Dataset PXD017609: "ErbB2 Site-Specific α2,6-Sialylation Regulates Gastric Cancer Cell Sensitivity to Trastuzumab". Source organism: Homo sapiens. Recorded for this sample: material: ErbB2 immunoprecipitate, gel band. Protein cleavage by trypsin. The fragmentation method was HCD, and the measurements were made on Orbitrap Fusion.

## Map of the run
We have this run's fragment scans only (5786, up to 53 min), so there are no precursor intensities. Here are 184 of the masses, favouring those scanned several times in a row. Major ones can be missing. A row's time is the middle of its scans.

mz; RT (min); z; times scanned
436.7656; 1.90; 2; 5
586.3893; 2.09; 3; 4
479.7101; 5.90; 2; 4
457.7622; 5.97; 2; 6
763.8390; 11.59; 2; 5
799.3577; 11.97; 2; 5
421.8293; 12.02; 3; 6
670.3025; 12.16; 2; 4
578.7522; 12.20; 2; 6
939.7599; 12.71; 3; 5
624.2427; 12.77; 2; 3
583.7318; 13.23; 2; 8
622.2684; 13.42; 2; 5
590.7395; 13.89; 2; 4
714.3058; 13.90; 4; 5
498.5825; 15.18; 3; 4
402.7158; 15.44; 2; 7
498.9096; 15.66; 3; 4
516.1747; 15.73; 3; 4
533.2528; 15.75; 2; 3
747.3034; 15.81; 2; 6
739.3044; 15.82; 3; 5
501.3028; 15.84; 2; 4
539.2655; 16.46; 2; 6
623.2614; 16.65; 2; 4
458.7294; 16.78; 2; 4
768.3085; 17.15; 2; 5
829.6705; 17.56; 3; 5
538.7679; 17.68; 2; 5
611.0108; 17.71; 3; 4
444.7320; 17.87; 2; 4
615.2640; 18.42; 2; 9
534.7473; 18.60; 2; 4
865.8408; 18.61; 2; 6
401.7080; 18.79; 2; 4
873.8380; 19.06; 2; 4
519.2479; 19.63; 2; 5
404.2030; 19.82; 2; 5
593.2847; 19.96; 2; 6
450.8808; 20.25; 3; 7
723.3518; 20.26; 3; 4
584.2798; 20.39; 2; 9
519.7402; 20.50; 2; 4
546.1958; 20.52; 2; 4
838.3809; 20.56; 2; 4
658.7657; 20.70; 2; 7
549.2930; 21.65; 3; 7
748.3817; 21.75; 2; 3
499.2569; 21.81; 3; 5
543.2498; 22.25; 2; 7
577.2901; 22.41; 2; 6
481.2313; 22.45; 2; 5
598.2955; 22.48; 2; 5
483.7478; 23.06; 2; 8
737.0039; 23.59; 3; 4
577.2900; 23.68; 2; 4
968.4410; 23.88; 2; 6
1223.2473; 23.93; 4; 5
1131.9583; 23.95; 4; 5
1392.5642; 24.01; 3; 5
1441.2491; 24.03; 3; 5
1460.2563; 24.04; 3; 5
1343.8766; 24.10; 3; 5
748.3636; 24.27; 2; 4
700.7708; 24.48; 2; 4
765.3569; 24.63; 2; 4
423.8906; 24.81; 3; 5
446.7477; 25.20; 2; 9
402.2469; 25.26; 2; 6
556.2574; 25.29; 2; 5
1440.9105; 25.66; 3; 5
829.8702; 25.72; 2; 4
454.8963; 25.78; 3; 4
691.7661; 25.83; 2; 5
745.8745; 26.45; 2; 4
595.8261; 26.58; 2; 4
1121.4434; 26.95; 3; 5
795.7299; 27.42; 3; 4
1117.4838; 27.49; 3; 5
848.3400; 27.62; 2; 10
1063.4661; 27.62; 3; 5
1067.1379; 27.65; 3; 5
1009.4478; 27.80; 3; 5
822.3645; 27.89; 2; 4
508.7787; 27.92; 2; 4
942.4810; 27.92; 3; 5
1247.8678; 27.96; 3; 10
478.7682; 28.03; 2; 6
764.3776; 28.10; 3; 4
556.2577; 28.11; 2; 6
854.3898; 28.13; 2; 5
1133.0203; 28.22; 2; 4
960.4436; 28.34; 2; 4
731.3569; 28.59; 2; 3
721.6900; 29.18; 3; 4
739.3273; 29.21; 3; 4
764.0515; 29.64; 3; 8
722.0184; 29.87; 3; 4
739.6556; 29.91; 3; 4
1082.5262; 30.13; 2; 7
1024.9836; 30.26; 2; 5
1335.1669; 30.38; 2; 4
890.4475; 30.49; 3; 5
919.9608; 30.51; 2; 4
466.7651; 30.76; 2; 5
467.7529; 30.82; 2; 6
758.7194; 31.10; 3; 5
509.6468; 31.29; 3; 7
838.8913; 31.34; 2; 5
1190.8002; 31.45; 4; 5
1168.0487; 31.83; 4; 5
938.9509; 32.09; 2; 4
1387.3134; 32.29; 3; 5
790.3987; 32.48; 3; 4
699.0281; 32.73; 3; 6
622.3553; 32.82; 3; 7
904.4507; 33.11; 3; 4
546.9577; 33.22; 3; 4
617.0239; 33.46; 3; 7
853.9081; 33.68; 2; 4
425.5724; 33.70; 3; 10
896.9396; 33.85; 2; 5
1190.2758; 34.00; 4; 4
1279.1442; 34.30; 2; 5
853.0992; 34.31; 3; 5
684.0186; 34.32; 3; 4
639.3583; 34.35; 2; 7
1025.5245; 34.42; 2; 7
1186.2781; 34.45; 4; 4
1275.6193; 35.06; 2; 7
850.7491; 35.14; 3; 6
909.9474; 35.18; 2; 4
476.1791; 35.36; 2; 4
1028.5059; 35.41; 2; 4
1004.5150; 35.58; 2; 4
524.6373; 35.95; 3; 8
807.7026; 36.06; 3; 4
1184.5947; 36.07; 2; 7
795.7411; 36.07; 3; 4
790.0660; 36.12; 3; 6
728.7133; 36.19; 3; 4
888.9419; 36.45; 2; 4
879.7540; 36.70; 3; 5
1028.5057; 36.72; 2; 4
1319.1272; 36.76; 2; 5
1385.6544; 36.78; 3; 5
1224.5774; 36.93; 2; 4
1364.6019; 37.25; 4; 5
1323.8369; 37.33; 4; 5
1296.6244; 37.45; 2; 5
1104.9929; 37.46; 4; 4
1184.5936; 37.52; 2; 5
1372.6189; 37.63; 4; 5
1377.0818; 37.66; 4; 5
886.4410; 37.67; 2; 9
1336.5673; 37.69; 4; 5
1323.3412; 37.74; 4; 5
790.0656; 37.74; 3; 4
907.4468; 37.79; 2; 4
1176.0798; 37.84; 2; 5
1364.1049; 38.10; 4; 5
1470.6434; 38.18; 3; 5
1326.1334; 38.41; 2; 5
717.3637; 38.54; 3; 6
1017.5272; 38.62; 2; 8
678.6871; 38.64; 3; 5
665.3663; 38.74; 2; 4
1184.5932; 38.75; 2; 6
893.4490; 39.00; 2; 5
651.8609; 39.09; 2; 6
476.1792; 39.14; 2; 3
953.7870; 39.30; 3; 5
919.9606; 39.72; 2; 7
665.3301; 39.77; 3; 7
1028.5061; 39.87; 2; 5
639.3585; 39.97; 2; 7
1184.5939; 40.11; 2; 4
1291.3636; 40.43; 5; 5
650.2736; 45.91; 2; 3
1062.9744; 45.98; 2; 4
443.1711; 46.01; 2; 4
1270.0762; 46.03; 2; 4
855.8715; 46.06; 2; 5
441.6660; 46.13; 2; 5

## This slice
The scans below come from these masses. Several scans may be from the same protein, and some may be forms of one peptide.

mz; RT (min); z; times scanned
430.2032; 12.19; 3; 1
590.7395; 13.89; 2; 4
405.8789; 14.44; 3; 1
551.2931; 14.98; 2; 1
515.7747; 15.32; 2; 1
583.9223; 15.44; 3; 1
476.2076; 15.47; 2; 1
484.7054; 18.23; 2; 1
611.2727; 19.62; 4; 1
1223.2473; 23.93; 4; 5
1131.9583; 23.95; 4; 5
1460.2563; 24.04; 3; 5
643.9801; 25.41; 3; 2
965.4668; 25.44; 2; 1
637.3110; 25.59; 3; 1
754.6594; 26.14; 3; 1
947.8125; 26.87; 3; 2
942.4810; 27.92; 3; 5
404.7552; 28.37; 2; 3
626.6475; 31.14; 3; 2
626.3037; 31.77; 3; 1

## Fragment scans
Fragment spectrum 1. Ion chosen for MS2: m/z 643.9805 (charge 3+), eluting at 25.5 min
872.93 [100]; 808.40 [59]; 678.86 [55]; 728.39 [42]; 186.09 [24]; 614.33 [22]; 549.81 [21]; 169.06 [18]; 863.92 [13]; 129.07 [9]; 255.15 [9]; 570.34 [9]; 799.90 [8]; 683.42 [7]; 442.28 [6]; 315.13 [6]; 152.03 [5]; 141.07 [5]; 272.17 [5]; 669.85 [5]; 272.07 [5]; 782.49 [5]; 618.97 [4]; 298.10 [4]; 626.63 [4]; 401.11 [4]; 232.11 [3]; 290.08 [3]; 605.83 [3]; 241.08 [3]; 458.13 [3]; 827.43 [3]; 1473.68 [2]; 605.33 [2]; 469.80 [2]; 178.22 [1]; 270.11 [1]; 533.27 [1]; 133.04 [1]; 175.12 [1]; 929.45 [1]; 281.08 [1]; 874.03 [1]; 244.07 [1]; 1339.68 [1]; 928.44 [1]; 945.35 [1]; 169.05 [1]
Marked peaks:
y1 +R	175.12
y2 +P	272.17
y4 +GL	442.28
y5 +Q	570.34
y6 +L	683.42
y7 +V	782.49
y8++ +R	469.80
y9++ +C(cam)	549.81
y10++ +E	614.33
y11++ +E	678.86
y12++ +V	728.39
y13++ +C(cam)	808.40
y14++ +E	872.93
b2 +GQ	186.09
b3 +E	315.13
y2-NH3	255.15
y10-H2O++	605.33
y11-NH3	1339.68
y11-H2O++	669.85
y13-NH3++	799.90
y14-H2O++	863.92
y15-NH3++	928.44
b2-NH3	169.06
b3-NH3	298.10
b4-NH3	458.13
EC(cam)-H2O internal	272.07
EC(cam) internal	290.08
immonium C(cam)	133.04
Potential peptides: {"GQEC(cam)VEEC(cam)RVLQGLPR": "99%"}
Source protein: Receptor tyrosine-protein kinase erbB-2 (ERBB2, P04626)

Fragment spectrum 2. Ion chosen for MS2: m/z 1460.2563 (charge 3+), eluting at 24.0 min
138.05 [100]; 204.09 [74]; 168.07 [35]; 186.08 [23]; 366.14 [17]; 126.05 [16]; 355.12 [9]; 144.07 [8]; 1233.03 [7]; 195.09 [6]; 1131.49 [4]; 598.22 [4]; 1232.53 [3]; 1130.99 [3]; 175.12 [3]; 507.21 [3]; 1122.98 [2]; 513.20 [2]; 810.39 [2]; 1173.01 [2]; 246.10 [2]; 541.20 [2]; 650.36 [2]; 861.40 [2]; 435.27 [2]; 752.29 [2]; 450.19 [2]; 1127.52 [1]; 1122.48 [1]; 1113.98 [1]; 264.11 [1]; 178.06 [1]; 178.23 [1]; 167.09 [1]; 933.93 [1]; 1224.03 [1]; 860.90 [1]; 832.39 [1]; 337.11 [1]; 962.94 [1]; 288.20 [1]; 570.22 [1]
Marked peaks:
y1 +R	175.12
y2 +L	288.20
y3 +F	435.27
y5 +SQ	650.36
y6 +C(cam)	810.39
y14++	832.39
y15++ +G	860.90
b2 +GH	195.09
b3 +C(cam)	355.12
b3++	178.06
b4 +W	541.20
b5 +G	598.22
b7 +PG	752.29
b3-H2O	337.11
a2	167.09
a4	513.20
a5	570.22
oxonium HexNAc fragment	138.05
oxonium HexNAc fragment	144.07
oxonium HexNAc-2H2O	168.07
oxonium HexNAc-H2O	186.08
oxonium HexNAc	204.09
oxonium HexHexNAc	366.14
Y0++	1130.99
Y1++	1232.53
y15++ 13C	861.40
Y0++ 13C	1131.49
Y1++ 13C	1233.03
Potential peptides: {"GHC(cam)WGPGPTQC(cam)VNC(cam)SQFLR plus an N-glycan near 2118 Da; its composition is open": "90%"}
Source protein: Receptor tyrosine-protein kinase erbB-2 (ERBB2, P04626)

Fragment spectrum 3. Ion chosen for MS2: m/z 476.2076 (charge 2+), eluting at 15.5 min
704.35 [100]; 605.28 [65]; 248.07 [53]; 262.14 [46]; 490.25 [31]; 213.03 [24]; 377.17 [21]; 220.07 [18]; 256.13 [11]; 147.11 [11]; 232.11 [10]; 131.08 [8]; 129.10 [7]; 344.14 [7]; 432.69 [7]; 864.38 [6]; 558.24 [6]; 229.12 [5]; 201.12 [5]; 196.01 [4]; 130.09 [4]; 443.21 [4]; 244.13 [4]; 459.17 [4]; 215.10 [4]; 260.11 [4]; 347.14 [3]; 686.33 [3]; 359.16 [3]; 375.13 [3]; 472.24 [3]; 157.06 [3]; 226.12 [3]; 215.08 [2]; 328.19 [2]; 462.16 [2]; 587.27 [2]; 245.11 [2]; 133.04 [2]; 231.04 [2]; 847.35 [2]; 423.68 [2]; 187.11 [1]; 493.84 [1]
Marked peaks:
y1 +K	147.11
y2 +D	262.14
y3 +D	377.17
y4 +L	490.25
y5 +D	605.28
y6 +V	704.35
y7 +C(cam)	864.38
y7++	432.69
b2 +SC(cam)	248.07
b3 +V	347.14
b4 +D	462.16
y1-H2O	129.10
y1-NH3	130.09
y2-H2O	244.13
y2-NH3	245.11
y3-H2O	359.16
y4-H2O	472.24
y5-H2O	587.27
y6-H2O	686.33
y7-NH3	847.35
y7-H2O++	423.68
a2	220.07
VD-CO internal	187.11
DL-CO internal	201.12
VD internal	215.10
DL internal	229.12
C(cam)V-CO internal	232.11
C(cam)V internal	260.11
VDL internal	328.19
DLD internal	344.14
C(cam)VD internal	375.13
VDLD internal	443.21
DLDD internal	459.17
immonium C(cam)	133.04
Potential peptides: {"SC(cam)VDLDDK": "99%"}
Source protein: Receptor tyrosine-protein kinase erbB-2 (ERBB2, P04626)

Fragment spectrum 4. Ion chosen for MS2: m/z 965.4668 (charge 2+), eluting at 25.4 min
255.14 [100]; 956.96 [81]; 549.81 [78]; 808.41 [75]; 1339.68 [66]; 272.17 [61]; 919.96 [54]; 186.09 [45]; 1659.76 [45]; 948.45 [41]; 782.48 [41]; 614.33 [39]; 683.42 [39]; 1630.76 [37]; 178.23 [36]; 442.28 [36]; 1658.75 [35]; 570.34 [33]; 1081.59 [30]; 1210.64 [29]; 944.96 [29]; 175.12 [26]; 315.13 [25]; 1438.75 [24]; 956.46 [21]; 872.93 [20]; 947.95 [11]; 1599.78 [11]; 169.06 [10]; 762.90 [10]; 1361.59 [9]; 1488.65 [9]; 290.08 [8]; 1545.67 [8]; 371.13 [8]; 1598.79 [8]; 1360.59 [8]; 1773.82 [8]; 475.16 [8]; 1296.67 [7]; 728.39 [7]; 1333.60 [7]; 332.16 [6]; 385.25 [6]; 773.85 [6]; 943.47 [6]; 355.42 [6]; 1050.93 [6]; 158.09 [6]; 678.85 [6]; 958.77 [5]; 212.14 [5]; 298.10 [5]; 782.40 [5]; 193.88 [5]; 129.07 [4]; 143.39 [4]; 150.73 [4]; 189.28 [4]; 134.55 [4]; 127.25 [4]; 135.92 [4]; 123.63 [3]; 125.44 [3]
The same neutral mass as scan 1, at another charge and at about the same time. The peaks in common include scan 1's y6, y7, y9++, y10++, y11++, y12++, y13++ and y14++.
Marked peaks:
y1 +R	175.12
y2 +P	272.17
y3 +L	385.25
y4 +G	442.28
y5 +Q	570.34
y6 +L	683.42
y7 +V	782.48
y9++ +C(cam)R	549.81
y10++ +E	614.33
y11++ +E	678.85
y12++ +V	728.39
y13++ +C(cam)	808.41
y14++ +E	872.93
b2 +GQ	186.09
b3 +E	315.13
b4 +C(cam)	475.16
b11	1360.59
b12 +Q	1488.65
b13 +G	1545.67
b14 +L	1658.75
y2-NH3	255.14
y9-NH3	1081.59
y10-NH3	1210.64
y11-NH3	1339.68
y12-NH3	1438.75
y13-NH3	1598.79
b2-NH3	169.06
b3-NH3	298.10
a2	158.09
a14	1630.76
p-H2O++	956.46
p-NH3++	956.96
EC(cam) internal	290.08
b11 13C	1361.59
b14 13C	1659.76
Potential peptides: {"GQEC(cam)VEEC(cam)RVLQGLPR": "99%"}
Source protein: Receptor tyrosine-protein kinase erbB-2 (ERBB2, P04626)

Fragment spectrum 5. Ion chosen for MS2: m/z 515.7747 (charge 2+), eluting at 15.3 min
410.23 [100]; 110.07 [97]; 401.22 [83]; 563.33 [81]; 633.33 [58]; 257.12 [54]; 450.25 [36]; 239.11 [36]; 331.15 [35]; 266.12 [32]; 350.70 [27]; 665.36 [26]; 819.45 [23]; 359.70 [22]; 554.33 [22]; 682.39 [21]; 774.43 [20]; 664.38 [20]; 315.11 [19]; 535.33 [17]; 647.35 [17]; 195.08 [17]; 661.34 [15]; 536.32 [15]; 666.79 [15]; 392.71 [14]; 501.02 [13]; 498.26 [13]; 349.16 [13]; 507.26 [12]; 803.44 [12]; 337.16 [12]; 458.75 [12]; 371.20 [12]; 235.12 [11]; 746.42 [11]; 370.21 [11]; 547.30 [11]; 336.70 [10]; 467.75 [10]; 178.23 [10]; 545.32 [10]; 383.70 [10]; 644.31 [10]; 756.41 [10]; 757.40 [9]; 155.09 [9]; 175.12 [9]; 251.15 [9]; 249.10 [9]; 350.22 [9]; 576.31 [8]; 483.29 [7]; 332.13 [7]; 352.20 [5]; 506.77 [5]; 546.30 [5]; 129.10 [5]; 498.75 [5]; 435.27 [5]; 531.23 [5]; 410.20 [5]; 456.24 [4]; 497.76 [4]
Marked peaks:
y2 +HT	257.12
y3 +L	370.21
y4 +L	483.29
y5 +A	554.33
y6 +Q	682.39
y7 +H	819.45
y7++	410.23
y8++ +P	458.75
b3 +NPH	349.16
b4++ +Q	239.11
b6 +AL	661.34
b7 +L	774.43
b8++ +H	456.24
y3-H2O	352.20
y5-H2O	536.32
y6-H2O	664.38
y6-NH3	665.36
y7-H2O++	401.22
y8-NH3++	450.25
b2-NH3	195.08
b3-H2O	331.15
b3-NH3	332.13
b5-NH3	531.23
b6-NH3	644.31
b7-H2O	756.41
b7-NH3	757.40
p-H2O++	506.77
p-NH3++	507.26
PH internal	235.12
LH internal	251.15
HQ internal	266.12
HQA internal	337.16
ALLH internal	435.27
PHQAL internal	547.30
immonium H	110.07
Potential peptides: {"NPHQALLHT": "99%"}
Source protein: Receptor tyrosine-protein kinase erbB-2 (ERBB2, P04626)

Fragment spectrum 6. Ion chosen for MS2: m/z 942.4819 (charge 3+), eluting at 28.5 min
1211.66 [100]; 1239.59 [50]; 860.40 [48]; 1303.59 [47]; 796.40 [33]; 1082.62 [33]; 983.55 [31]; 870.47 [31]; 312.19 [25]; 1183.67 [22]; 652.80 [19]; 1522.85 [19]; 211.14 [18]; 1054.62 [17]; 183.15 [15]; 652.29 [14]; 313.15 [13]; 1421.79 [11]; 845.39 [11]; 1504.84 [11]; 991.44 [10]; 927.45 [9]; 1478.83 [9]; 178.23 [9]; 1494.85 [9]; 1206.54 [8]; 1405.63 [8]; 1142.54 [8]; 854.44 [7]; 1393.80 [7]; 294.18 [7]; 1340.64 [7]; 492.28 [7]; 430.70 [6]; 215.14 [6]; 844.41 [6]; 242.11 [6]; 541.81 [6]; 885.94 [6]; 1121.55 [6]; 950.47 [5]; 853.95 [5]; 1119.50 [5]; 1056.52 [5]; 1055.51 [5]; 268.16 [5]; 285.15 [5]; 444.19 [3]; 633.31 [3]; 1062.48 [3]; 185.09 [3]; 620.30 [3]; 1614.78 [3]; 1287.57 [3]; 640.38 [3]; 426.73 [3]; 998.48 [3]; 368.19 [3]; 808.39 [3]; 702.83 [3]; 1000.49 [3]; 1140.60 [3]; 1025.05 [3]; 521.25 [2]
Marked peaks:
y4	521.25
y7 +PNQ	860.40
y7++	430.70
y8 +M	991.44
y9 +A	1062.48
y10 +G	1119.50
y11 +S	1206.54
y12 +P	1303.59
y12++	652.29
y13++ +T	702.83
y15 +PL	1614.78
b5	640.38
b7 +TE	870.47
b8 +L	983.55
b8++	492.28
b9 +V	1082.62
b9++	541.81
b10 +E	1211.66
b12 +PL	1421.79
b13 +T	1522.85
y7-CH4SO	796.40
y8-CH4SO	927.45
y9-CH4SO	998.48
y10-CH4SO	1055.51
y11-CH4SO	1142.54
y12-CH4SO	1239.59
y12-CH4SO++	620.30
y13-CH4SO	1340.64
b7-H2O++	426.73
b13-H2O	1504.84
a9	1054.62
a10	1183.67
a12	1393.80
a13	1494.85
PL-CO internal	183.15
PS internal	185.09
PL internal	211.14
LT internal	215.14
PSG internal	242.11
PLT-H2O internal	294.18
PLT internal	312.19
PSGA internal	313.15
PSGAM internal	444.19
y12++ 13C	652.80
y10-CH4SO 13C	1056.52
Potential peptides: {"RLLQETELVEPLTPSGAMPNQAQM(ox)R": "95%"}
Source protein: Receptor tyrosine-protein kinase erbB-2 (ERBB2, P04626)

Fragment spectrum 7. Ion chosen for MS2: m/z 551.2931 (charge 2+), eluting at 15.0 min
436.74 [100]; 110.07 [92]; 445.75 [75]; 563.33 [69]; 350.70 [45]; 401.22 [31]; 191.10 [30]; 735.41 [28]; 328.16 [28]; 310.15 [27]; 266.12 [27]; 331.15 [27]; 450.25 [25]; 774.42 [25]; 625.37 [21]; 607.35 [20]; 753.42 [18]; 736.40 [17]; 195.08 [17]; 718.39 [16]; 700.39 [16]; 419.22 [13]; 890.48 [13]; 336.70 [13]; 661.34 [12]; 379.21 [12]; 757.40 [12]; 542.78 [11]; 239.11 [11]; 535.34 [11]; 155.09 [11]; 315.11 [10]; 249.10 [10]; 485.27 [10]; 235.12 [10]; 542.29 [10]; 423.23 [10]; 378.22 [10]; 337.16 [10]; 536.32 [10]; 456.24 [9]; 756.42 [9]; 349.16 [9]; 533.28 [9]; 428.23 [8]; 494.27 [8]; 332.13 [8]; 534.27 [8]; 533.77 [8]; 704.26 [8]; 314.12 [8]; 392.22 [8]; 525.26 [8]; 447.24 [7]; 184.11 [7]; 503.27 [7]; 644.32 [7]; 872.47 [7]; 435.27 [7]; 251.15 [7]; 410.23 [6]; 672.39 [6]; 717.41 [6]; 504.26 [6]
Compared with scan 5, this peptide measures about 71.04 Da heavier. The peaks in common include that scan's b3, b6, b7 and b8++. Shifted by that mass, divided by the ion's charge: scan 5's y2 to 328.16 (y3 here), y5 to 625.37 (y6 here), y6 to 753.42 (y7 here), y7 to 890.48 (y8 here), y7++ to 445.75 (y8++ here).
Marked peaks:
y2 +TA	191.10
y3 +H	328.16
y6 +ALL	625.37
y7 +Q	753.42
y8 +H	890.48
y8++	445.75
y9++ +P	494.27
b3 +NPH	349.16
b6 +QAL	661.34
b7 +L	774.42
b8++ +H	456.24
y3-H2O	310.15
y4-H2O	423.23
y5-H2O	536.32
y6-H2O	607.35
y7-H2O	735.41
y7-NH3	736.40
y8-H2O	872.47
y8-H2O++	436.74
y9-H2O++	485.27
b2-NH3	195.08
b3-H2O	331.15
b3-NH3	332.13
b6-NH3	644.32
b7-H2O	756.42
b7-NH3	757.40
b8-H2O++	447.24
a2	184.11
p-H2O++	542.29
p-NH3++	542.78
PH internal	235.12
HT internal	239.11
LH internal	251.15
HQ internal	266.12
HQA internal	337.16
ALLH internal	435.27
HQAL internal	450.25
immonium H	110.07
Potential peptides: {"NPHQALLHTA": "99%"}
Source protein: Receptor tyrosine-protein kinase erbB-2 (ERBB2, P04626)

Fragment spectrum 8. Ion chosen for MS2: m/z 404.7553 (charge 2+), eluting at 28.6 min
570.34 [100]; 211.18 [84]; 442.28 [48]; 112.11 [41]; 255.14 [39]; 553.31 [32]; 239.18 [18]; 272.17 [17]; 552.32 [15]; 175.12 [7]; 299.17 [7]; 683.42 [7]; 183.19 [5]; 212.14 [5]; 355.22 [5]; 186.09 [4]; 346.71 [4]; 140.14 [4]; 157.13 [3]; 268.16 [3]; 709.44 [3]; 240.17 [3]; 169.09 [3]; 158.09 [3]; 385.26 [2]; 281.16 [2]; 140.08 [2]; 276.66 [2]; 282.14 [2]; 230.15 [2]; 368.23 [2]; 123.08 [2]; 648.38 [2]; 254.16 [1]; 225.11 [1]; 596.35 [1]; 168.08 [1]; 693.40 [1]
Against scan 4, the neutral mass is about 1121.42 Da lighter. Recurring here: scan 4's y1, y2, y3, y4, y5 and y6. Moved by the same mass: that scan's b11 to 239.18 (b2 here).
Marked peaks:
y1 +R	175.12
y2 +P	272.17
y3 +L	385.26
y4 +G	442.28
y5 +Q	570.34
y6 +L	683.42
b2 +(+26)-VL	239.18
y1-NH3	158.09
y2-H2O	254.16
y2-NH3	255.14
y3-NH3	368.23
y5-NH3	553.31
a2	211.18
QG internal	186.09
GLP internal	268.16
LQG internal	299.17
Potential peptides: {"(+26)-VLQGLPR": "85%"}
Source protein: Receptor tyrosine-protein kinase erbB-2 (ERBB2, P04626)

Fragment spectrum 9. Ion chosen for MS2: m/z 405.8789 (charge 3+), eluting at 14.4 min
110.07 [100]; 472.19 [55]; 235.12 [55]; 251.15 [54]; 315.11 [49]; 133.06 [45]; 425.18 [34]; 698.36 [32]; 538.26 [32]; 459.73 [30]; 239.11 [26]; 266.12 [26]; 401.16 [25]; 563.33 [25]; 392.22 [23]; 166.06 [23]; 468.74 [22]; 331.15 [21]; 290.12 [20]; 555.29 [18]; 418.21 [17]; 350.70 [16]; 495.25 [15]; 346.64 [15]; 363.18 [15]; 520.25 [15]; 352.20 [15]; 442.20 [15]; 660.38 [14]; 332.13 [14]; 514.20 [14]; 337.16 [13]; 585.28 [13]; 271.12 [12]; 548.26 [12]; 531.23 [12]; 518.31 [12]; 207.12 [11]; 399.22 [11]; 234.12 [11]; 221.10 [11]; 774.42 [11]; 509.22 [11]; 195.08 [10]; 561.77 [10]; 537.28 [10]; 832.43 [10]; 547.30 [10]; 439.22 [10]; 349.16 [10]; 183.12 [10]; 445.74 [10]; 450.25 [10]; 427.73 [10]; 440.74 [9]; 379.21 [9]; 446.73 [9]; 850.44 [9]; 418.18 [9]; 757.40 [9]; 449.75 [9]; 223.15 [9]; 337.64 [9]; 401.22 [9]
Against scan 7, this peptide measures about 114.04 Da heavier. Shared peaks include scan 7's b3 and b7. Shifted by that mass: that scan's y3 to 442.20 (y4 here).
Marked peaks:
y1 +N	133.06
y4 +HTA	442.20
y5 +L	555.29
b3 +NPH	349.16
b4++ +Q	239.11
b5 +A	548.26
b7 +LL	774.42
y4-NH3	425.18
y5-H2O	537.28
y5-NH3	538.26
y8-NH3	850.44
b2-NH3	195.08
b3-H2O	331.15
b3-NH3	332.13
b5-NH3	531.23
b7-NH3	757.40
HQA internal	337.16
LHT internal	352.20
PHQ internal	363.18
HQAL internal	450.25
PHQAL internal	547.30
PHQALL internal	660.38
immonium H	110.07
Potential peptides: {"NPHQALLHTAN": "99%"}
Source protein: Receptor tyrosine-protein kinase erbB-2 (ERBB2, P04626)

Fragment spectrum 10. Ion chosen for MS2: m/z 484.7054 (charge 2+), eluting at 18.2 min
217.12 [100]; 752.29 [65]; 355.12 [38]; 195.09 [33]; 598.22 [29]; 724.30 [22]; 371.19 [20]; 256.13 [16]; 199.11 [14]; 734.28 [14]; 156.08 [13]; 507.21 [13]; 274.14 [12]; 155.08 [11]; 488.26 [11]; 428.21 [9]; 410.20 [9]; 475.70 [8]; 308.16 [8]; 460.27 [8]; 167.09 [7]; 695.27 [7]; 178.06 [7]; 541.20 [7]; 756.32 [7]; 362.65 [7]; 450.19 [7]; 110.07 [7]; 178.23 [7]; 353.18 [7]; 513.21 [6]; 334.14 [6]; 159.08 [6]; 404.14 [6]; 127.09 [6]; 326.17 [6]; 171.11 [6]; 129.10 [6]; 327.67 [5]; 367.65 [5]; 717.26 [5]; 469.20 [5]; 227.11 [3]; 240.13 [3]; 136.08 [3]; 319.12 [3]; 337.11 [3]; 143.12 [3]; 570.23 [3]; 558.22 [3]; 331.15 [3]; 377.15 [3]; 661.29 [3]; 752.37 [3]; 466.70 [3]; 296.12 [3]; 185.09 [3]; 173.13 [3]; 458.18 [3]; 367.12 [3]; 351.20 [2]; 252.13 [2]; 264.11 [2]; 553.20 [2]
Marked peaks:
y2 +PT	217.12
y3 +G	274.14
y4 +P	371.19
y5 +G	428.21
b2 +GH	195.09
b3 +C(cam)	355.12
b4 +W	541.20
b5 +G	598.22
b6 +P	695.27
b7 +G	752.29
y2-H2O	199.11
y3-H2O	256.13
y4-H2O	353.18
y5-H2O	410.20
y7-H2O	756.32
b3-H2O	337.11
b7-H2O	734.28
b7-H2O++	367.65
a2	167.09
a4	513.21
a5	570.23
a7	724.30
p-H2O++	475.70
GP-CO internal	127.09
GP internal	155.08
PGP internal	252.13
C(cam)WG internal	404.14
immonium H	110.07
Potential peptides: {"GHC(cam)WGPGPT": "99%"}
Source protein: Receptor tyrosine-protein kinase erbB-2 (ERBB2, P04626)

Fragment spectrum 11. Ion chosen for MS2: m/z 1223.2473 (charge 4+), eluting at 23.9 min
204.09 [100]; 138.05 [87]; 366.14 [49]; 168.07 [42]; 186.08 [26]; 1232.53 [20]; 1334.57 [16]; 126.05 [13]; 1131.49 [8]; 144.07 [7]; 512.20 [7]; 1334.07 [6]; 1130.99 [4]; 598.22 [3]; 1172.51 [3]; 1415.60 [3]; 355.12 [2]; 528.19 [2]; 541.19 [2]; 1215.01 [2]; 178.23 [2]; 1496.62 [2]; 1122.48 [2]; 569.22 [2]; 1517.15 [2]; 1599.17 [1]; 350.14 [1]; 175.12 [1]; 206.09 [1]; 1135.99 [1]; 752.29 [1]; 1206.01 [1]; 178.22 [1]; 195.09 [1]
Marked peaks:
y1 +R	175.12
b2 +GH	195.09
b3 +C(cam)	355.12
b4 +W	541.19
b5 +G	598.22
b7 +PG	752.29
oxonium HexNAc fragment	138.05
oxonium HexNAc fragment	144.07
oxonium HexNAc-2H2O	168.07
oxonium HexNAc-H2O	186.08
oxonium HexNAc	204.09
oxonium HexHexNAc	366.14
oxonium HexHexNAcFuc	512.20
oxonium Hex2HexNAc	528.19
Y0++	1130.99
Y1++	1232.53
Y2++	1334.07
Y0++ 13C	1131.49
Y2++ 13C	1334.57
Potential peptides: {"GHC(cam)WGPGPTQC(cam)VNC(cam)SQFLR plus an N-glycan near 2629 Da; its composition is open": "90%"}
Source protein: Receptor tyrosine-protein kinase erbB-2 (ERBB2, P04626)

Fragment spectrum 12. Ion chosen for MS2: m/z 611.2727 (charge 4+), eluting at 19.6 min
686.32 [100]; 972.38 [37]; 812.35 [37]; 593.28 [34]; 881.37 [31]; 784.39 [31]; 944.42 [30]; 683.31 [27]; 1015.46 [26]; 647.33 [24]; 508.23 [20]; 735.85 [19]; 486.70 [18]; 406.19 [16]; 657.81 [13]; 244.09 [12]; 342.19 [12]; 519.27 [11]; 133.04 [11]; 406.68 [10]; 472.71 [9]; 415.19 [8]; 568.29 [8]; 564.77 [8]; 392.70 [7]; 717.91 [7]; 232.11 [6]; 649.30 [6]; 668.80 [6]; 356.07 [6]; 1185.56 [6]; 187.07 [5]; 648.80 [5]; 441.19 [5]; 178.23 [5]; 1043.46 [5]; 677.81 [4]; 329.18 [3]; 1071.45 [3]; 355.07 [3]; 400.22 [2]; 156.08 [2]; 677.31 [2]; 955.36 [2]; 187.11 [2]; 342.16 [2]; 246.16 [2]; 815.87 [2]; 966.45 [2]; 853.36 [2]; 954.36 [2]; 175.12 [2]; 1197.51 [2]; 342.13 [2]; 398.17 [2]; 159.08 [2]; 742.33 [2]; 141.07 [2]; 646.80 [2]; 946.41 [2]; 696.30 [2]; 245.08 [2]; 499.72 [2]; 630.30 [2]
Marked peaks:
y1 +R	175.12
y2 +A	246.16
y3 +C(cam)	406.19
y4 +L	519.27
y5 +Q	647.33
y6 +H	784.39
y6++	392.70
y7 +C(cam)	944.42
y7++	472.71
y8 +A	1015.46
y8++	508.23
y9++ +L	564.77
y10 +G	1185.56
y10++	593.28
y11++ +E	657.81
y12++ +G	686.32
y13++ +V	735.85
y14++ +C(cam)	815.87
b3 +ANR	342.19
b5 +PE	568.29
b6 +D	683.31
b6++	342.16
b7 +E	812.35
b7++	406.68
b8 +C(cam)	972.38
b8++	486.70
b9 +V	1071.45
y5-NH3	630.30
y8-NH3++	499.72
y11-H2O++	648.80
y12-H2O++	677.31
y12-NH3++	677.81
b7-NH3++	398.17
b8-H2O	954.36
b8-NH3	955.36
a9	1043.46
GE-CO internal	159.08
GE internal	187.07
GEG internal	244.09
ED internal	245.08
PED internal	342.13
immonium C(cam)	133.04
y11-H2O++ 13C	649.30
Potential peptides: {"ANRPEDEC(cam)VGEGLAC(cam)HQLC(cam)AR": "99%"}
Source protein: Receptor tyrosine-protein kinase erbB-2 (ERBB2, P04626)

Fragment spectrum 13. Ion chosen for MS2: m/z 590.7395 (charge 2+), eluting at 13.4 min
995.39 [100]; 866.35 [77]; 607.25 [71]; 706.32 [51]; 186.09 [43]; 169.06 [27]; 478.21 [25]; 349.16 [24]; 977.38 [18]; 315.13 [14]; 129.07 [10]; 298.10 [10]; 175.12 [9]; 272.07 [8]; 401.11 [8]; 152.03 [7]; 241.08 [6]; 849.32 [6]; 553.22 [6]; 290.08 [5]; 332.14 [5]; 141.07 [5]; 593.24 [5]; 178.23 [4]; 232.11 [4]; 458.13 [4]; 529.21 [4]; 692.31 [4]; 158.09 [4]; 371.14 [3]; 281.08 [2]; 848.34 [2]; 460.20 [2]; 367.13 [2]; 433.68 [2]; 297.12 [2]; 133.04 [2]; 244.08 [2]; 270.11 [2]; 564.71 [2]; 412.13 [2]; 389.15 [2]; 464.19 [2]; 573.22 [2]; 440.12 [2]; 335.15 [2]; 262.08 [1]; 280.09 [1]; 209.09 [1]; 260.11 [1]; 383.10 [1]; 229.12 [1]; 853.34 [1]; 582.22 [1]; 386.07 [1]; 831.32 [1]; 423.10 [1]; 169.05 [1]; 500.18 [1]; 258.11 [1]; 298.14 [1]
Compared with scan 4, the neutral mass is about 749.45 Da lighter. Shared peaks include scan 4's b2, b3 and y1. Shifted by that mass, divided by the ion's charge: that scan's y13++ to 433.68 (y6++ here).
Marked peaks:
y1 +R	175.12
y2 +C(pam)	349.16
y3 +E	478.21
y4 +E	607.25
y5 +V	706.32
y6 +C(cam)	866.35
y6++	433.68
y7 +E	995.39
b2 +GQ	186.09
b3 +E	315.13
y2-NH3	332.14
y3-H2O	460.20
y6-H2O	848.34
y6-NH3	849.32
y7-H2O	977.38
y8-H2O++	553.22
b2-NH3	169.06
b3-H2O	297.12
b3-NH3	298.10
b4-NH3	458.13
a2	158.09
p-NH3++	582.22
VE internal	229.12
C(cam)V-CO internal	232.11
QE internal	258.11
C(cam)V internal	260.11
EC(cam)-CO internal	262.08
EC(cam)-H2O internal	272.07
EC(cam) internal	290.08
EC(cam)V-H2O internal	371.14
EC(cam)V internal	389.15
immonium C(cam)	133.04
Potential peptides: {"GQEC(cam)VEEC(pam)R": "90%"}
Source protein: Receptor tyrosine-protein kinase erbB-2 (ERBB2, P04626)

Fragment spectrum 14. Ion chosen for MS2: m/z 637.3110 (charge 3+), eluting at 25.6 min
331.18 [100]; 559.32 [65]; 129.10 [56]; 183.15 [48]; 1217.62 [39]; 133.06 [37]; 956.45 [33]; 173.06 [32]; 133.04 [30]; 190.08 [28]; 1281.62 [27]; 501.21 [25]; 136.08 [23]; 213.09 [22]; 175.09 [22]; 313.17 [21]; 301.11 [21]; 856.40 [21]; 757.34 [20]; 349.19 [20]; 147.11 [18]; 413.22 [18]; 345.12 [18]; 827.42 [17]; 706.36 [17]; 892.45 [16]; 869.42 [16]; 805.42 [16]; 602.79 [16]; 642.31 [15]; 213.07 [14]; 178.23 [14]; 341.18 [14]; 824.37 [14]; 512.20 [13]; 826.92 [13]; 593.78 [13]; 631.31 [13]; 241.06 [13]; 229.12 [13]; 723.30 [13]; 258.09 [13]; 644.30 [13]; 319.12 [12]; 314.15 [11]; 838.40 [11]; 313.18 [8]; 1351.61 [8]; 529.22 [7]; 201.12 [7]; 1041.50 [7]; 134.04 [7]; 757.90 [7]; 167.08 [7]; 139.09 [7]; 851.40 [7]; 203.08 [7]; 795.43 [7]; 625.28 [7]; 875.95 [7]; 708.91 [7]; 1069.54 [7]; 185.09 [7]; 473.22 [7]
Marked peaks:
y1 +K	147.11
y2 +W(ox)	349.19
y4 +PI	559.32
y5 +M(ox)	706.36
y6 +Y	869.42
y7 +S	956.45
y8 +L	1069.54
y10 +PD	1281.62
y14++	826.92
b2 +C(cam)P	258.09
b3 +S	345.12
b5 +GV	501.21
b10	1041.50
b11++ +Y	602.79
b12 +M(ox)	1351.61
y1-H2O	129.10
y2-H2O	331.18
y6-CH4SO	805.42
y7-CH4SO	892.45
y10-CH4SO	1217.62
b8-NH3	824.37
b11-H2O++	593.78
a1	133.04
a5	473.22
p-H2O+++	631.31
KPD internal	341.18
PIW(ox) internal	413.22
PDLSYM(ox) internal	723.30
immonium Y	136.08
y14++ 13C	827.42
Potential peptides: {"C(cam)PSGVKPDLSYM(ox)PIW(ox)K": "90%"}
Source protein: Receptor tyrosine-protein kinase erbB-2 (ERBB2, P04626)

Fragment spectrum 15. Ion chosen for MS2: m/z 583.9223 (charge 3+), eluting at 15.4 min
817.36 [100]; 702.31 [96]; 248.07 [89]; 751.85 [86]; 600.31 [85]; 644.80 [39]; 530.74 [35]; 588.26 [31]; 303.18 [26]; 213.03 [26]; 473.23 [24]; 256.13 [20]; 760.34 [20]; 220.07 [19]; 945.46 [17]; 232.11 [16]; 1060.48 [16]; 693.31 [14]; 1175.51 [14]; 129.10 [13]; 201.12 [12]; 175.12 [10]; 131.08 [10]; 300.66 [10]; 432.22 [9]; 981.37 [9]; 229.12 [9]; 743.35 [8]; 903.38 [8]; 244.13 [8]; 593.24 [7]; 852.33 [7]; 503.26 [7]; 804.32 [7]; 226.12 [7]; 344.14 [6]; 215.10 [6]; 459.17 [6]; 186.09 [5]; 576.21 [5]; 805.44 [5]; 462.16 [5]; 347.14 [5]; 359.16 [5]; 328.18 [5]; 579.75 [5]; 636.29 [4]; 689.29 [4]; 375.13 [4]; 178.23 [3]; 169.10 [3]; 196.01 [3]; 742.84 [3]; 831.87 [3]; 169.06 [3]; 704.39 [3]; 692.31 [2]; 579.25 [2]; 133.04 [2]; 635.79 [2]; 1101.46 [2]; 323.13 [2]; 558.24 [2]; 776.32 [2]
Against scan 3, this peptide measures about 798.34 Da heavier. Recurring here: that scan's b2, b3 and b4. Moved by the same mass, divided by the ion's charge: that scan's y1 to 945.46 (y8 here), y2 to 1060.48 (y9 here), y3 to 1175.51 (y10 here), y7++ to 831.87 (y14++ here).
Marked peaks:
y1 +R	175.12
y2 +Q	303.18
y3 +E	432.22
y4 +A	503.26
y5 +P	600.31
y5++	300.66
y6 +C(cam)	760.34
y7 +G	817.36
y8 +K	945.46
y8++	473.23
y9 +D	1060.48
y9++	530.74
y10 +D	1175.51
y10++	588.26
y11++ +L	644.80
y12++ +D	702.31
y13++ +V	751.85
y14++ +C(cam)	831.87
b2 +SC(cam)	248.07
b3 +V	347.14
b4 +D	462.16
y10-H2O++	579.25
y10-NH3++	579.75
y11-H2O++	635.79
y11-NH3++	636.29
y12-H2O++	693.31
y13-H2O++	742.84
a2	220.07
PA internal	169.10
DL-CO internal	201.12
VD internal	215.10
DL internal	229.12
DK internal	244.13
VDL internal	328.18
DLD internal	344.14
DDK internal	359.16
C(cam)VD internal	375.13
DLDD internal	459.17
immonium C(cam)	133.04
Potential peptides: {"SC(cam)VDLDDKGC(cam)PAEQR": "99%"}
Source protein: Receptor tyrosine-protein kinase erbB-2 (ERBB2, P04626)

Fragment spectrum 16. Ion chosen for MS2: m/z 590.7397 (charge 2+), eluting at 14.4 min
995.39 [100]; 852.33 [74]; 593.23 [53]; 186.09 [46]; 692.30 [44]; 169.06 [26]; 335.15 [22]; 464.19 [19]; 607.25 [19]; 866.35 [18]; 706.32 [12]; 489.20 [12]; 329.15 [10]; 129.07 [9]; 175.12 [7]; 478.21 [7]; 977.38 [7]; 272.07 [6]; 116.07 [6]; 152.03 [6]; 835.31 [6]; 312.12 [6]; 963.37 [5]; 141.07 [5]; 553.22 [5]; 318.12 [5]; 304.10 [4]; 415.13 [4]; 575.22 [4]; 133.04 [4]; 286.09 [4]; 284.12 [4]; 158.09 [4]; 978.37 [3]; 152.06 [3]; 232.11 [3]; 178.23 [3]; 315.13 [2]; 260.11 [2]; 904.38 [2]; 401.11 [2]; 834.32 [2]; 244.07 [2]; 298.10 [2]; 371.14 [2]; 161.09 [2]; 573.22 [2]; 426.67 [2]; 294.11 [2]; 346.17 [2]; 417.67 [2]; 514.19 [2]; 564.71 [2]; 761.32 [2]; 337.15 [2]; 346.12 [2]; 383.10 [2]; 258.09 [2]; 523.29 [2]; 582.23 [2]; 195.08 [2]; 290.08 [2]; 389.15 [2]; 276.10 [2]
The same precursor as scan 13. A modification may sit on another residue here, which would move the fragments between the two sites. Shared peaks include that scan's b2, y1 and y7.
Marked peaks:
y1 +R	175.12
y2 +C(cam)	335.15
y3 +E	464.19
y4 +E	593.23
y5 +V	692.30
y6 +C(cam)	852.33
y6++	426.67
y7 +E(me)	995.39
b2 +GQ	186.09
b3 +E(me)	329.15
y2-NH3	318.12
y4-H2O	575.22
y6-H2O	834.32
y6-NH3	835.31
y6-H2O++	417.67
y7-H2O	977.38
y7-NH3	978.37
y7-H2O++	489.20
y8-H2O++	553.22
b2-NH3	169.06
b3-NH3	312.12
a2	158.09
p-NH3++	582.23
C(cam)V-CO internal	232.11
C(cam)V internal	260.11
EC(cam)-H2O internal	272.07
E(me)C(cam)-CO internal	276.10
E(me)C(cam)-H2O internal	286.09
EC(cam) internal	290.08
E(me)C(cam) internal	304.10
C(cam)VE-H2O internal	371.14
C(cam)VE internal	389.15
immonium C(cam)	133.04
Potential peptides: {"GQE(me)C(cam)VEEC(cam)R": "90%"}
Source protein: Receptor tyrosine-protein kinase erbB-2 (ERBB2, P04626)

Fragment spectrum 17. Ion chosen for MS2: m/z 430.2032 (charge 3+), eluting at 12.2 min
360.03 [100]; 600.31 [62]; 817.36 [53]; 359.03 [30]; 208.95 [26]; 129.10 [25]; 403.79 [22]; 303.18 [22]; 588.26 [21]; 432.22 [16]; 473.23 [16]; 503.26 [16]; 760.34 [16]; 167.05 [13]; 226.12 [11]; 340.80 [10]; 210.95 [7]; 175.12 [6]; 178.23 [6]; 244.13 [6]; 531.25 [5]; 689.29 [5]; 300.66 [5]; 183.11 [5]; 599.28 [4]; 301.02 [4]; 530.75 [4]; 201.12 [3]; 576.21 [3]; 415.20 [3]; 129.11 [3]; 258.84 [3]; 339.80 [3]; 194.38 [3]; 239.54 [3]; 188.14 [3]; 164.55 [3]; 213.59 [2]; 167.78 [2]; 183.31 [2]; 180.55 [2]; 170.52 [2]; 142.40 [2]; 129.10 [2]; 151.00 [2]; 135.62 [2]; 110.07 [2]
Compared with scan 15, this peptide measures about 461.16 Da lighter. Shared peaks include scan 15's y4, y5, y5++, y6, y7, y8++, y9++ and y10++.
Marked peaks:
y1 +R	175.12
y2 +Q	303.18
y3 +E	432.22
y4 +A	503.26
y5 +P	600.31
y5++	300.66
y6 +C(cam)	760.34
y7 +G	817.36
y8++ +K	473.23
y9++ +D	530.75
y10++ +D	588.26
b6	689.29
y3-NH3	415.20
a2	201.12
DK internal	244.13
y9++ 13C	531.25
Potential peptides: {"LDDKGC(cam)PAEQR": "99%"}
Source protein: Receptor tyrosine-protein kinase erbB-2 (ERBB2, P04626)

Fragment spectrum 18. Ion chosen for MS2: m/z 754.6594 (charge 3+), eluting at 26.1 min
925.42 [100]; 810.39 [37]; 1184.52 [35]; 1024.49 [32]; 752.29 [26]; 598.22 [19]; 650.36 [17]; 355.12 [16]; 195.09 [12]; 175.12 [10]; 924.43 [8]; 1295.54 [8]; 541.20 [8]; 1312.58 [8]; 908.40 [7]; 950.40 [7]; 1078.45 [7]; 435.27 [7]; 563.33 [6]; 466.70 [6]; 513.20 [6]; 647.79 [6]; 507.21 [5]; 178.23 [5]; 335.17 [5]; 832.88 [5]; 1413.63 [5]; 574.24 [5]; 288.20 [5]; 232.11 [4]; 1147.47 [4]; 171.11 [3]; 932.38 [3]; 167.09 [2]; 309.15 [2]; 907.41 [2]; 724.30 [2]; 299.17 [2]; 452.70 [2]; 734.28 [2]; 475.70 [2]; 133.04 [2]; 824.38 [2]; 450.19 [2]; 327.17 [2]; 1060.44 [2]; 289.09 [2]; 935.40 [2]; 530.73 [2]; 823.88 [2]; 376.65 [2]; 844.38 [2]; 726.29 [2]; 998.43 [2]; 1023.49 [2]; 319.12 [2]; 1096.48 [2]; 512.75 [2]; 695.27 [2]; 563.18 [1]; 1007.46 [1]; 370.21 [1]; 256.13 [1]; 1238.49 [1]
Against scan 10, this peptide measures about 1293.56 Da heavier. The peaks in common include that scan's b2, b3, b4, b5, b6 and b7.
Marked peaks:
y1 +R	175.12
y2 +L	288.20
y3 +F	435.27
y4 +Q	563.33
y5 +S	650.36
y6 +C(cam)	810.39
y7 +N(deam)	925.42
y8 +V	1024.49
y8++	512.75
y9 +C(cam)	1184.52
y10 +Q	1312.58
y11 +T	1413.63
y14++ +PGP	832.88
b2 +GH	195.09
b3 +C(cam)	355.12
b4 +W	541.20
b5 +G	598.22
b6 +P	695.27
b7 +G	752.29
b7++	376.65
b9 +PT	950.40
b9++	475.70
b10 +Q	1078.45
b11 +C(cam)	1238.49
y7-H2O	907.41
y7-NH3	908.40
y8-NH3	1007.46
y10-NH3	1295.54
y10-H2O++	647.79
y14-H2O++	823.88
b7-H2O	734.28
b9-H2O	932.38
b9-H2O++	466.70
b10-H2O	1060.44
b10-H2O++	530.73
a2	167.09
a4	513.20
a7	724.30
GPT internal	256.13
QC(cam) internal	289.09
GPGP internal	309.15
PTQ internal	327.17
immonium C(cam)	133.04
y14-H2O++ 13C	824.38
Potential peptides: {"GHC(cam)WGPGPTQC(cam)VN(deam)C(cam)SQFLR": "99%"}
Source protein: Receptor tyrosine-protein kinase erbB-2 (ERBB2, P04626)

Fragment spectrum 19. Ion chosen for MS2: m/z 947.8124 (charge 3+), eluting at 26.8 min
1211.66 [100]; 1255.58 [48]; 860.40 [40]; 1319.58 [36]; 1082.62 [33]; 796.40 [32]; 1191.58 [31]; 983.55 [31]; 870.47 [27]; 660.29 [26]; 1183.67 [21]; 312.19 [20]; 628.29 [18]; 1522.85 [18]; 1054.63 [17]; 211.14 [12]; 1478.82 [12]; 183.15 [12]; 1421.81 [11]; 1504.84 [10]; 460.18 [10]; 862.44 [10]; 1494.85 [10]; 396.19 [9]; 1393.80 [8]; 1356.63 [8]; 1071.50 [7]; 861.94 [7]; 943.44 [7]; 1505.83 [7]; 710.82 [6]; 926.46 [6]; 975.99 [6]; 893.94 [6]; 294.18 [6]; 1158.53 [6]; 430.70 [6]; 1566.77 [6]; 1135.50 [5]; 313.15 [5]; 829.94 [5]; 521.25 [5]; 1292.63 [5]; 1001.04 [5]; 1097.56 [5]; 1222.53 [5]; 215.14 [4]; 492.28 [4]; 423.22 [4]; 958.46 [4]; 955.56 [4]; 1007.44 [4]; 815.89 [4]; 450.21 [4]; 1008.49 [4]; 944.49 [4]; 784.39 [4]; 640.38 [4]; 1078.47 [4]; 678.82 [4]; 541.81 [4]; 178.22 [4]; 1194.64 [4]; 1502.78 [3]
Against scan 6, the neutral mass is about 15.99 Da heavier. Recurring here: that scan's b9, b9++, b10, b12, b13, y4, y7 and y7++. Moved by the same mass: scan 6's y8 to 1007.44, y9 to 1078.47, y10 to 1135.50, y11 to 1222.53, y12 to 1319.58.
Marked peaks:
y3 +QM(ox)R	450.21
y4 +A	521.25
y7 +PNQ	860.40
y7++	430.70
y8 +M(ox)	1007.44
y9 +A	1078.47
y10 +G	1135.50
y11 +S	1222.53
y12 +P	1319.58
y12++	660.29
y13++ +T	710.82
y15++ +PL	815.89
b5	640.38
b7 +TE	870.47
b8 +L	983.55
b8++	492.28
b9 +V	1082.62
b9++	541.81
b10 +E	1211.66
b12 +PL	1421.81
b13 +T	1522.85
y7-CH4SO	796.40
y8-CH4SO	943.44
y10-CH4SO	1071.50
y11-CH4SO	1158.53
y12-CH4SO	1255.58
y12-CH4SO++	628.29
y13-CH4SO	1356.63
y13-CH4SO++	678.82
y15-CH4SO	1566.77
b10-NH3	1194.64
b13-H2O	1504.84
b13-NH3	1505.83
a8	955.56
a9	1054.63
a10	1183.67
a12	1393.80
a13	1494.85
PL-CO internal	183.15
PL internal	211.14
LT internal	215.14
PLT-H2O internal	294.18
PLT internal	312.19
PSGA internal	313.15
PSGAM(ox) internal	460.18
Potential peptides: {"RLLQETELVEPLTPSGAM(ox)PNQAQM(ox)R": "99%"}
Source protein: Receptor tyrosine-protein kinase erbB-2 (ERBB2, P04626)

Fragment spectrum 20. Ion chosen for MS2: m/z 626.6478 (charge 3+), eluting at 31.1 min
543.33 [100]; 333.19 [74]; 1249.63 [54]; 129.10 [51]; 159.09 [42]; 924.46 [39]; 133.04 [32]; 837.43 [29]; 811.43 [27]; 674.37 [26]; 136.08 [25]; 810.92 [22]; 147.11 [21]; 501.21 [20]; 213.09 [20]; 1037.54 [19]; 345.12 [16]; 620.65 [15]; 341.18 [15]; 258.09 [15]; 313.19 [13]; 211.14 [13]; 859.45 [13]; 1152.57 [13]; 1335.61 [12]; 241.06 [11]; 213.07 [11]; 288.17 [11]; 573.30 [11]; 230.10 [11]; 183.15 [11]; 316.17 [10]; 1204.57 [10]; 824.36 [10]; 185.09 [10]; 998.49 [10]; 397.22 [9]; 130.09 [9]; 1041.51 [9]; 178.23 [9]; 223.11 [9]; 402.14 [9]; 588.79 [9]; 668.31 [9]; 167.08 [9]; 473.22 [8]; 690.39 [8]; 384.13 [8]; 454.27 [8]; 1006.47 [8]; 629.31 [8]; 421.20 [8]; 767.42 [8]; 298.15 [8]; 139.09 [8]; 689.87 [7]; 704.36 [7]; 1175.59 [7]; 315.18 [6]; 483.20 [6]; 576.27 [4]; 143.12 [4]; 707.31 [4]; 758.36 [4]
Against scan 14, this peptide measures about 31.99 Da lighter. The peaks in common include scan 14's b2, b3, b5, b10 and y1. Moved by the same mass: that scan's y5 to 674.37, y6 to 837.43, y7 to 924.46, y8 to 1037.54, y10 to 1249.63.
Marked peaks:
y1 +K	147.11
y2 +W	333.19
y4 +PI	543.33
y5 +M	674.37
y6 +Y	837.43
y7 +S	924.46
y8 +L	1037.54
y9 +D	1152.57
y10 +P	1249.63
y13++ +GVK	767.42
y14++ +S	810.92
y15++ +P	859.45
y15+++	573.30
b2 +C(cam)P	258.09
b3 +S	345.12
b4 +G	402.14
b5 +V	501.21
b6 +K	629.31
b8++ +PD	421.20
b10 +LS	1041.51
b11 +Y	1204.57
b12 +M	1335.61
b12++	668.31
y1-H2O	129.10
y1-NH3	130.09
y2-H2O	315.18
y2-NH3	316.17
b4-H2O	384.13
b5-H2O	483.20
b8-NH3	824.36
a1	133.04
a2	230.10
a5	473.22
p-H2O+++	620.65
PS-H2O internal	167.08
PI-CO internal	183.15
PS internal	185.09
PI internal	211.14
PD internal	213.09
KPD internal	341.18
PIW internal	397.22
KPDL internal	454.27
PDLSY internal	576.27
PDLSYM internal	707.31
immonium Y	136.08
immonium W	159.09
y14++ 13C	811.43
Potential peptides: {"C(cam)PSGVKPDLSYMPIWK": "99%"}
Source protein: Receptor tyrosine-protein kinase erbB-2 (ERBB2, P04626)

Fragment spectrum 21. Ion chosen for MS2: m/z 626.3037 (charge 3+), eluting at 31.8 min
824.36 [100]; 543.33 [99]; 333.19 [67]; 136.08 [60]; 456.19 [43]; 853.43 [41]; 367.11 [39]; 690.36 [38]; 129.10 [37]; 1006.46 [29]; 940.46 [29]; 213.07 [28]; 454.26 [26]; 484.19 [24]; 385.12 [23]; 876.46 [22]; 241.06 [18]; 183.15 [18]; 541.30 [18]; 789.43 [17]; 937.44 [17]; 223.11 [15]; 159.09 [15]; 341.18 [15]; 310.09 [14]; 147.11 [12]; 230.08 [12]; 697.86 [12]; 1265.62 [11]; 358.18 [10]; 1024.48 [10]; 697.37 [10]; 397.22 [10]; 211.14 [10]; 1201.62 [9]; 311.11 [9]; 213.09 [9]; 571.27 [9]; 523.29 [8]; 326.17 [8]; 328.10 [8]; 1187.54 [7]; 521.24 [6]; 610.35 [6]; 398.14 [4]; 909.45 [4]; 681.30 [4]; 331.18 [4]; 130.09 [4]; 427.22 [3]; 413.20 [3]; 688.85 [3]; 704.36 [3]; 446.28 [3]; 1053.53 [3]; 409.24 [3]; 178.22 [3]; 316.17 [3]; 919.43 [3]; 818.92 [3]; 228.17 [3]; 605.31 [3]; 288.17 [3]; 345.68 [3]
Against scan 20, this peptide measures about 1.03 Da lighter. Recurring here: scan 20's y1, y2 and y4.
Marked peaks:
y1 +K	147.11
y2 +W	333.19
y3 +I	446.28
y4 +P	543.33
y5 +M(ox)	690.36
y5++	345.68
y6 +Y	853.43
y6++	427.22
y7 +S	940.46
y8 +L	1053.53
y10 +PD	1265.62
y14++	818.92
b2 +C(pyrocam)P	241.06
b3 +S	328.10
b4 +G	385.12
b5 +V	484.19
b8 +KPD	824.36
b9 +L	937.44
b10 +S	1024.48
b11 +Y	1187.54
y1-H2O	129.10
y1-NH3	130.09
y2-NH3	316.17
y6-CH4SO	789.43
y7-CH4SO	876.46
y10-CH4SO	1201.62
y11-NH3++	688.85
b3-H2O	310.09
b4-H2O	367.11
b9-H2O	919.43
b10-H2O	1006.46
a2	213.07
a5	456.19
a9	909.45
PI-CO internal	183.15
PI internal	211.14
PD internal	213.09
VK internal	228.17
YM(ox) internal	311.11
PDL internal	326.17
KPD internal	341.18
M(ox)PI internal	358.18
PIW internal	397.22
SYM(ox) internal	398.14
PDLS internal	413.20
KPDL internal	454.26
YM(ox)PI internal	521.24
immonium Y	136.08
immonium W	159.09
Potential peptides: {"C(pyrocam)PSGVKPDLSYM(ox)PIWK": "75%"}
Source protein: Receptor tyrosine-protein kinase erbB-2 (ERBB2, P04626), if the peptide is right

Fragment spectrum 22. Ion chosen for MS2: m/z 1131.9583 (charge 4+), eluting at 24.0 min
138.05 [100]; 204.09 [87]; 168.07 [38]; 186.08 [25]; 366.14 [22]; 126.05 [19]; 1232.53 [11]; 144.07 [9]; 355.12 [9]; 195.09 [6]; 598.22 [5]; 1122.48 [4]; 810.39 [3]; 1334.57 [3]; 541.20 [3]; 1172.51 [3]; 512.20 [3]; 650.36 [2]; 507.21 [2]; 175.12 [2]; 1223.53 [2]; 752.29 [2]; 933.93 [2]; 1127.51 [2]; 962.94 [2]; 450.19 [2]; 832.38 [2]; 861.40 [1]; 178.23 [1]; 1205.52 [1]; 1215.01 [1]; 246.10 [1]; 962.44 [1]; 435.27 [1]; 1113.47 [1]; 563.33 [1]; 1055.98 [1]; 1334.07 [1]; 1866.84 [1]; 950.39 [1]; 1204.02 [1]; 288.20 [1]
Marked peaks:
y1 +R	175.12
y2 +L	288.20
y3 +F	435.27
y4 +Q	563.33
y5 +S	650.36
y6 +C(cam)	810.39
y14++	832.38
b2 +GH	195.09
b3 +C(cam)	355.12
b4 +W	541.20
b5 +G	598.22
b7 +PG	752.29
b9 +PT	950.39
oxonium HexNAc fragment	138.05
oxonium HexNAc fragment	144.07
oxonium HexNAc-2H2O	168.07
oxonium HexNAc-H2O	186.08
oxonium HexNAc	204.09
oxonium HexHexNAc	366.14
oxonium HexHexNAcFuc	512.20
Y1++	1232.53
Y2++	1334.07
Y2++ 13C	1334.57
Potential peptides: {"GHC(cam)WGPGPTQC(cam)VNC(cam)SQFLR with an N-glycan of about 2264 Da, composition not settled": "90%"}
Source protein: Receptor tyrosine-protein kinase erbB-2 (ERBB2, P04626)

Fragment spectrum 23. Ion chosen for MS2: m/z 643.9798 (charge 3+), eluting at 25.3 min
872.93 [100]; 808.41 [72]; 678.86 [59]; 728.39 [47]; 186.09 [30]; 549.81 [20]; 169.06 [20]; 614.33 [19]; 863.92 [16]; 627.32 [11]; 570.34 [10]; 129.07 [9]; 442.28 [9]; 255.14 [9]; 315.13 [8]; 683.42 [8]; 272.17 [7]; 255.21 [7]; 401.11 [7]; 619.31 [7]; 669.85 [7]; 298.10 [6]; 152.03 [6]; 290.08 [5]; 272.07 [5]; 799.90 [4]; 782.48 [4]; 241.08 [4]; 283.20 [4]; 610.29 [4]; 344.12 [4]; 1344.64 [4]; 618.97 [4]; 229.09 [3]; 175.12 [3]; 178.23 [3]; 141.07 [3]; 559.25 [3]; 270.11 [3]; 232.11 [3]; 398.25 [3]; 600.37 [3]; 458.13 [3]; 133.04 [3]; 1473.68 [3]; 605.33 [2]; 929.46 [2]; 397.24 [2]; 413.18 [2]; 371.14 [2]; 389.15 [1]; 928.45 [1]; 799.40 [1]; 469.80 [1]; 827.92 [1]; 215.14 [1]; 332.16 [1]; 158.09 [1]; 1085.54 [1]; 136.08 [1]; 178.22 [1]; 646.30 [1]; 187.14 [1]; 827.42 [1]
Same neutral mass as scan 4, in a different charge state and at about the same time. The peaks in common include that scan's y6, y7, y9++, y10++, y11++, y12++, y13++ and y14++.
Marked peaks:
y1 +R	175.12
y2 +P	272.17
y4 +GL	442.28
y5 +Q	570.34
y6 +L	683.42
y7 +V	782.48
y8++ +R	469.80
y9++ +C(cam)	549.81
y10++ +E	614.33
y11++ +E	678.86
y12++ +V	728.39
y13++ +C(cam)	808.41
y14++ +E	872.93
b2 +GQ	186.09
b3 +E	315.13
y2-NH3	255.14
y10-H2O++	605.33
y11-H2O++	669.85
y13-H2O++	799.40
y13-NH3++	799.90
y14-H2O++	863.92
y15-NH3++	928.45
b2-NH3	169.06
b3-NH3	298.10
b4-NH3	458.13
a2	158.09
EC(cam)-H2O internal	272.07
EC(cam) internal	290.08
EC(cam)V-H2O internal	371.14
EC(cam)V internal	389.15
immonium C(cam)	133.04
Potential peptides: {"GQEC(cam)VEEC(cam)RVLQGLPR": "99%"}
Source protein: Receptor tyrosine-protein kinase erbB-2 (ERBB2, P04626)

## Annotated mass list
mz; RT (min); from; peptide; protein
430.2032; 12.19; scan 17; LDDKGC(cam)PAEQR; ERBB2
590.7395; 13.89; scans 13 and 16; GQE(me)C(cam)VEEC(cam)R; ERBB2
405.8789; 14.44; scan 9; NPHQALLHTAN; ERBB2
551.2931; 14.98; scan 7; NPHQALLHTA; ERBB2
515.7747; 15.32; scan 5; NPHQALLHT; ERBB2
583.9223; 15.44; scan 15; SC(cam)VDLDDKGC(cam)PAEQR; ERBB2
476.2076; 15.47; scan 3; SC(cam)VDLDDK; ERBB2
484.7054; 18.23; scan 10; GHC(cam)WGPGPT; ERBB2
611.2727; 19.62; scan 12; ANRPEDEC(cam)VGEGLAC(cam)HQLC(cam)AR; ERBB2
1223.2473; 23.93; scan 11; GHC(cam)WGPGPTQC(cam)VNC(cam)SQFLR with an N-glycan of about 2629 Da, composition not settled; ERBB2
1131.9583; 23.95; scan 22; GHC(cam)WGPGPTQC(cam)VNC(cam)SQFLR, glycosylated (about 2264 Da of glycan, composition uncertain); ERBB2
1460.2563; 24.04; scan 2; GHC(cam)WGPGPTQC(cam)VNC(cam)SQFLR, glycosylated (about 2118 Da of glycan, composition uncertain); ERBB2
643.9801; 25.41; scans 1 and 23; GQEC(cam)VEEC(cam)RVLQGLPR; ERBB2
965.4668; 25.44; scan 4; GQEC(cam)VEEC(cam)RVLQGLPR; ERBB2
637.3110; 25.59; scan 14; C(cam)PSGVKPDLSYM(ox)PIW(ox)K; ERBB2
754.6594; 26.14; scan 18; GHC(cam)WGPGPTQC(cam)VN(deam)C(cam)SQFLR; ERBB2
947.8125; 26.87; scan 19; RLLQETELVEPLTPSGAM(ox)PNQAQM(ox)R; ERBB2
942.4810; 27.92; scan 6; RLLQETELVEPLTPSGAMPNQAQM(ox)R; ERBB2
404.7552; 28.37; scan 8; (+26)-VLQGLPR; ERBB2
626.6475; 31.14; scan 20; C(cam)PSGVKPDLSYMPIWK; ERBB2
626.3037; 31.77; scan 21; C(pyrocam)PSGVKPDLSYM(ox)PIWK (uncertain); ERBB2, if the peptide is right

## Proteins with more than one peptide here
- Scans 1, 2, 3, 4, 5, 6, 7, 8, 9, 10, 11, 12, 13, 14, 15, 16, 17, 18, 19, 20, 22 and 23: 14 peptides of Receptor tyrosine-protein kinase erbB-2 (ERBB2, P04626). These scans cover residues 488-552, 600-615, 633-647 and 689-713 of its 1255 residues. Scan 21 may belong here too.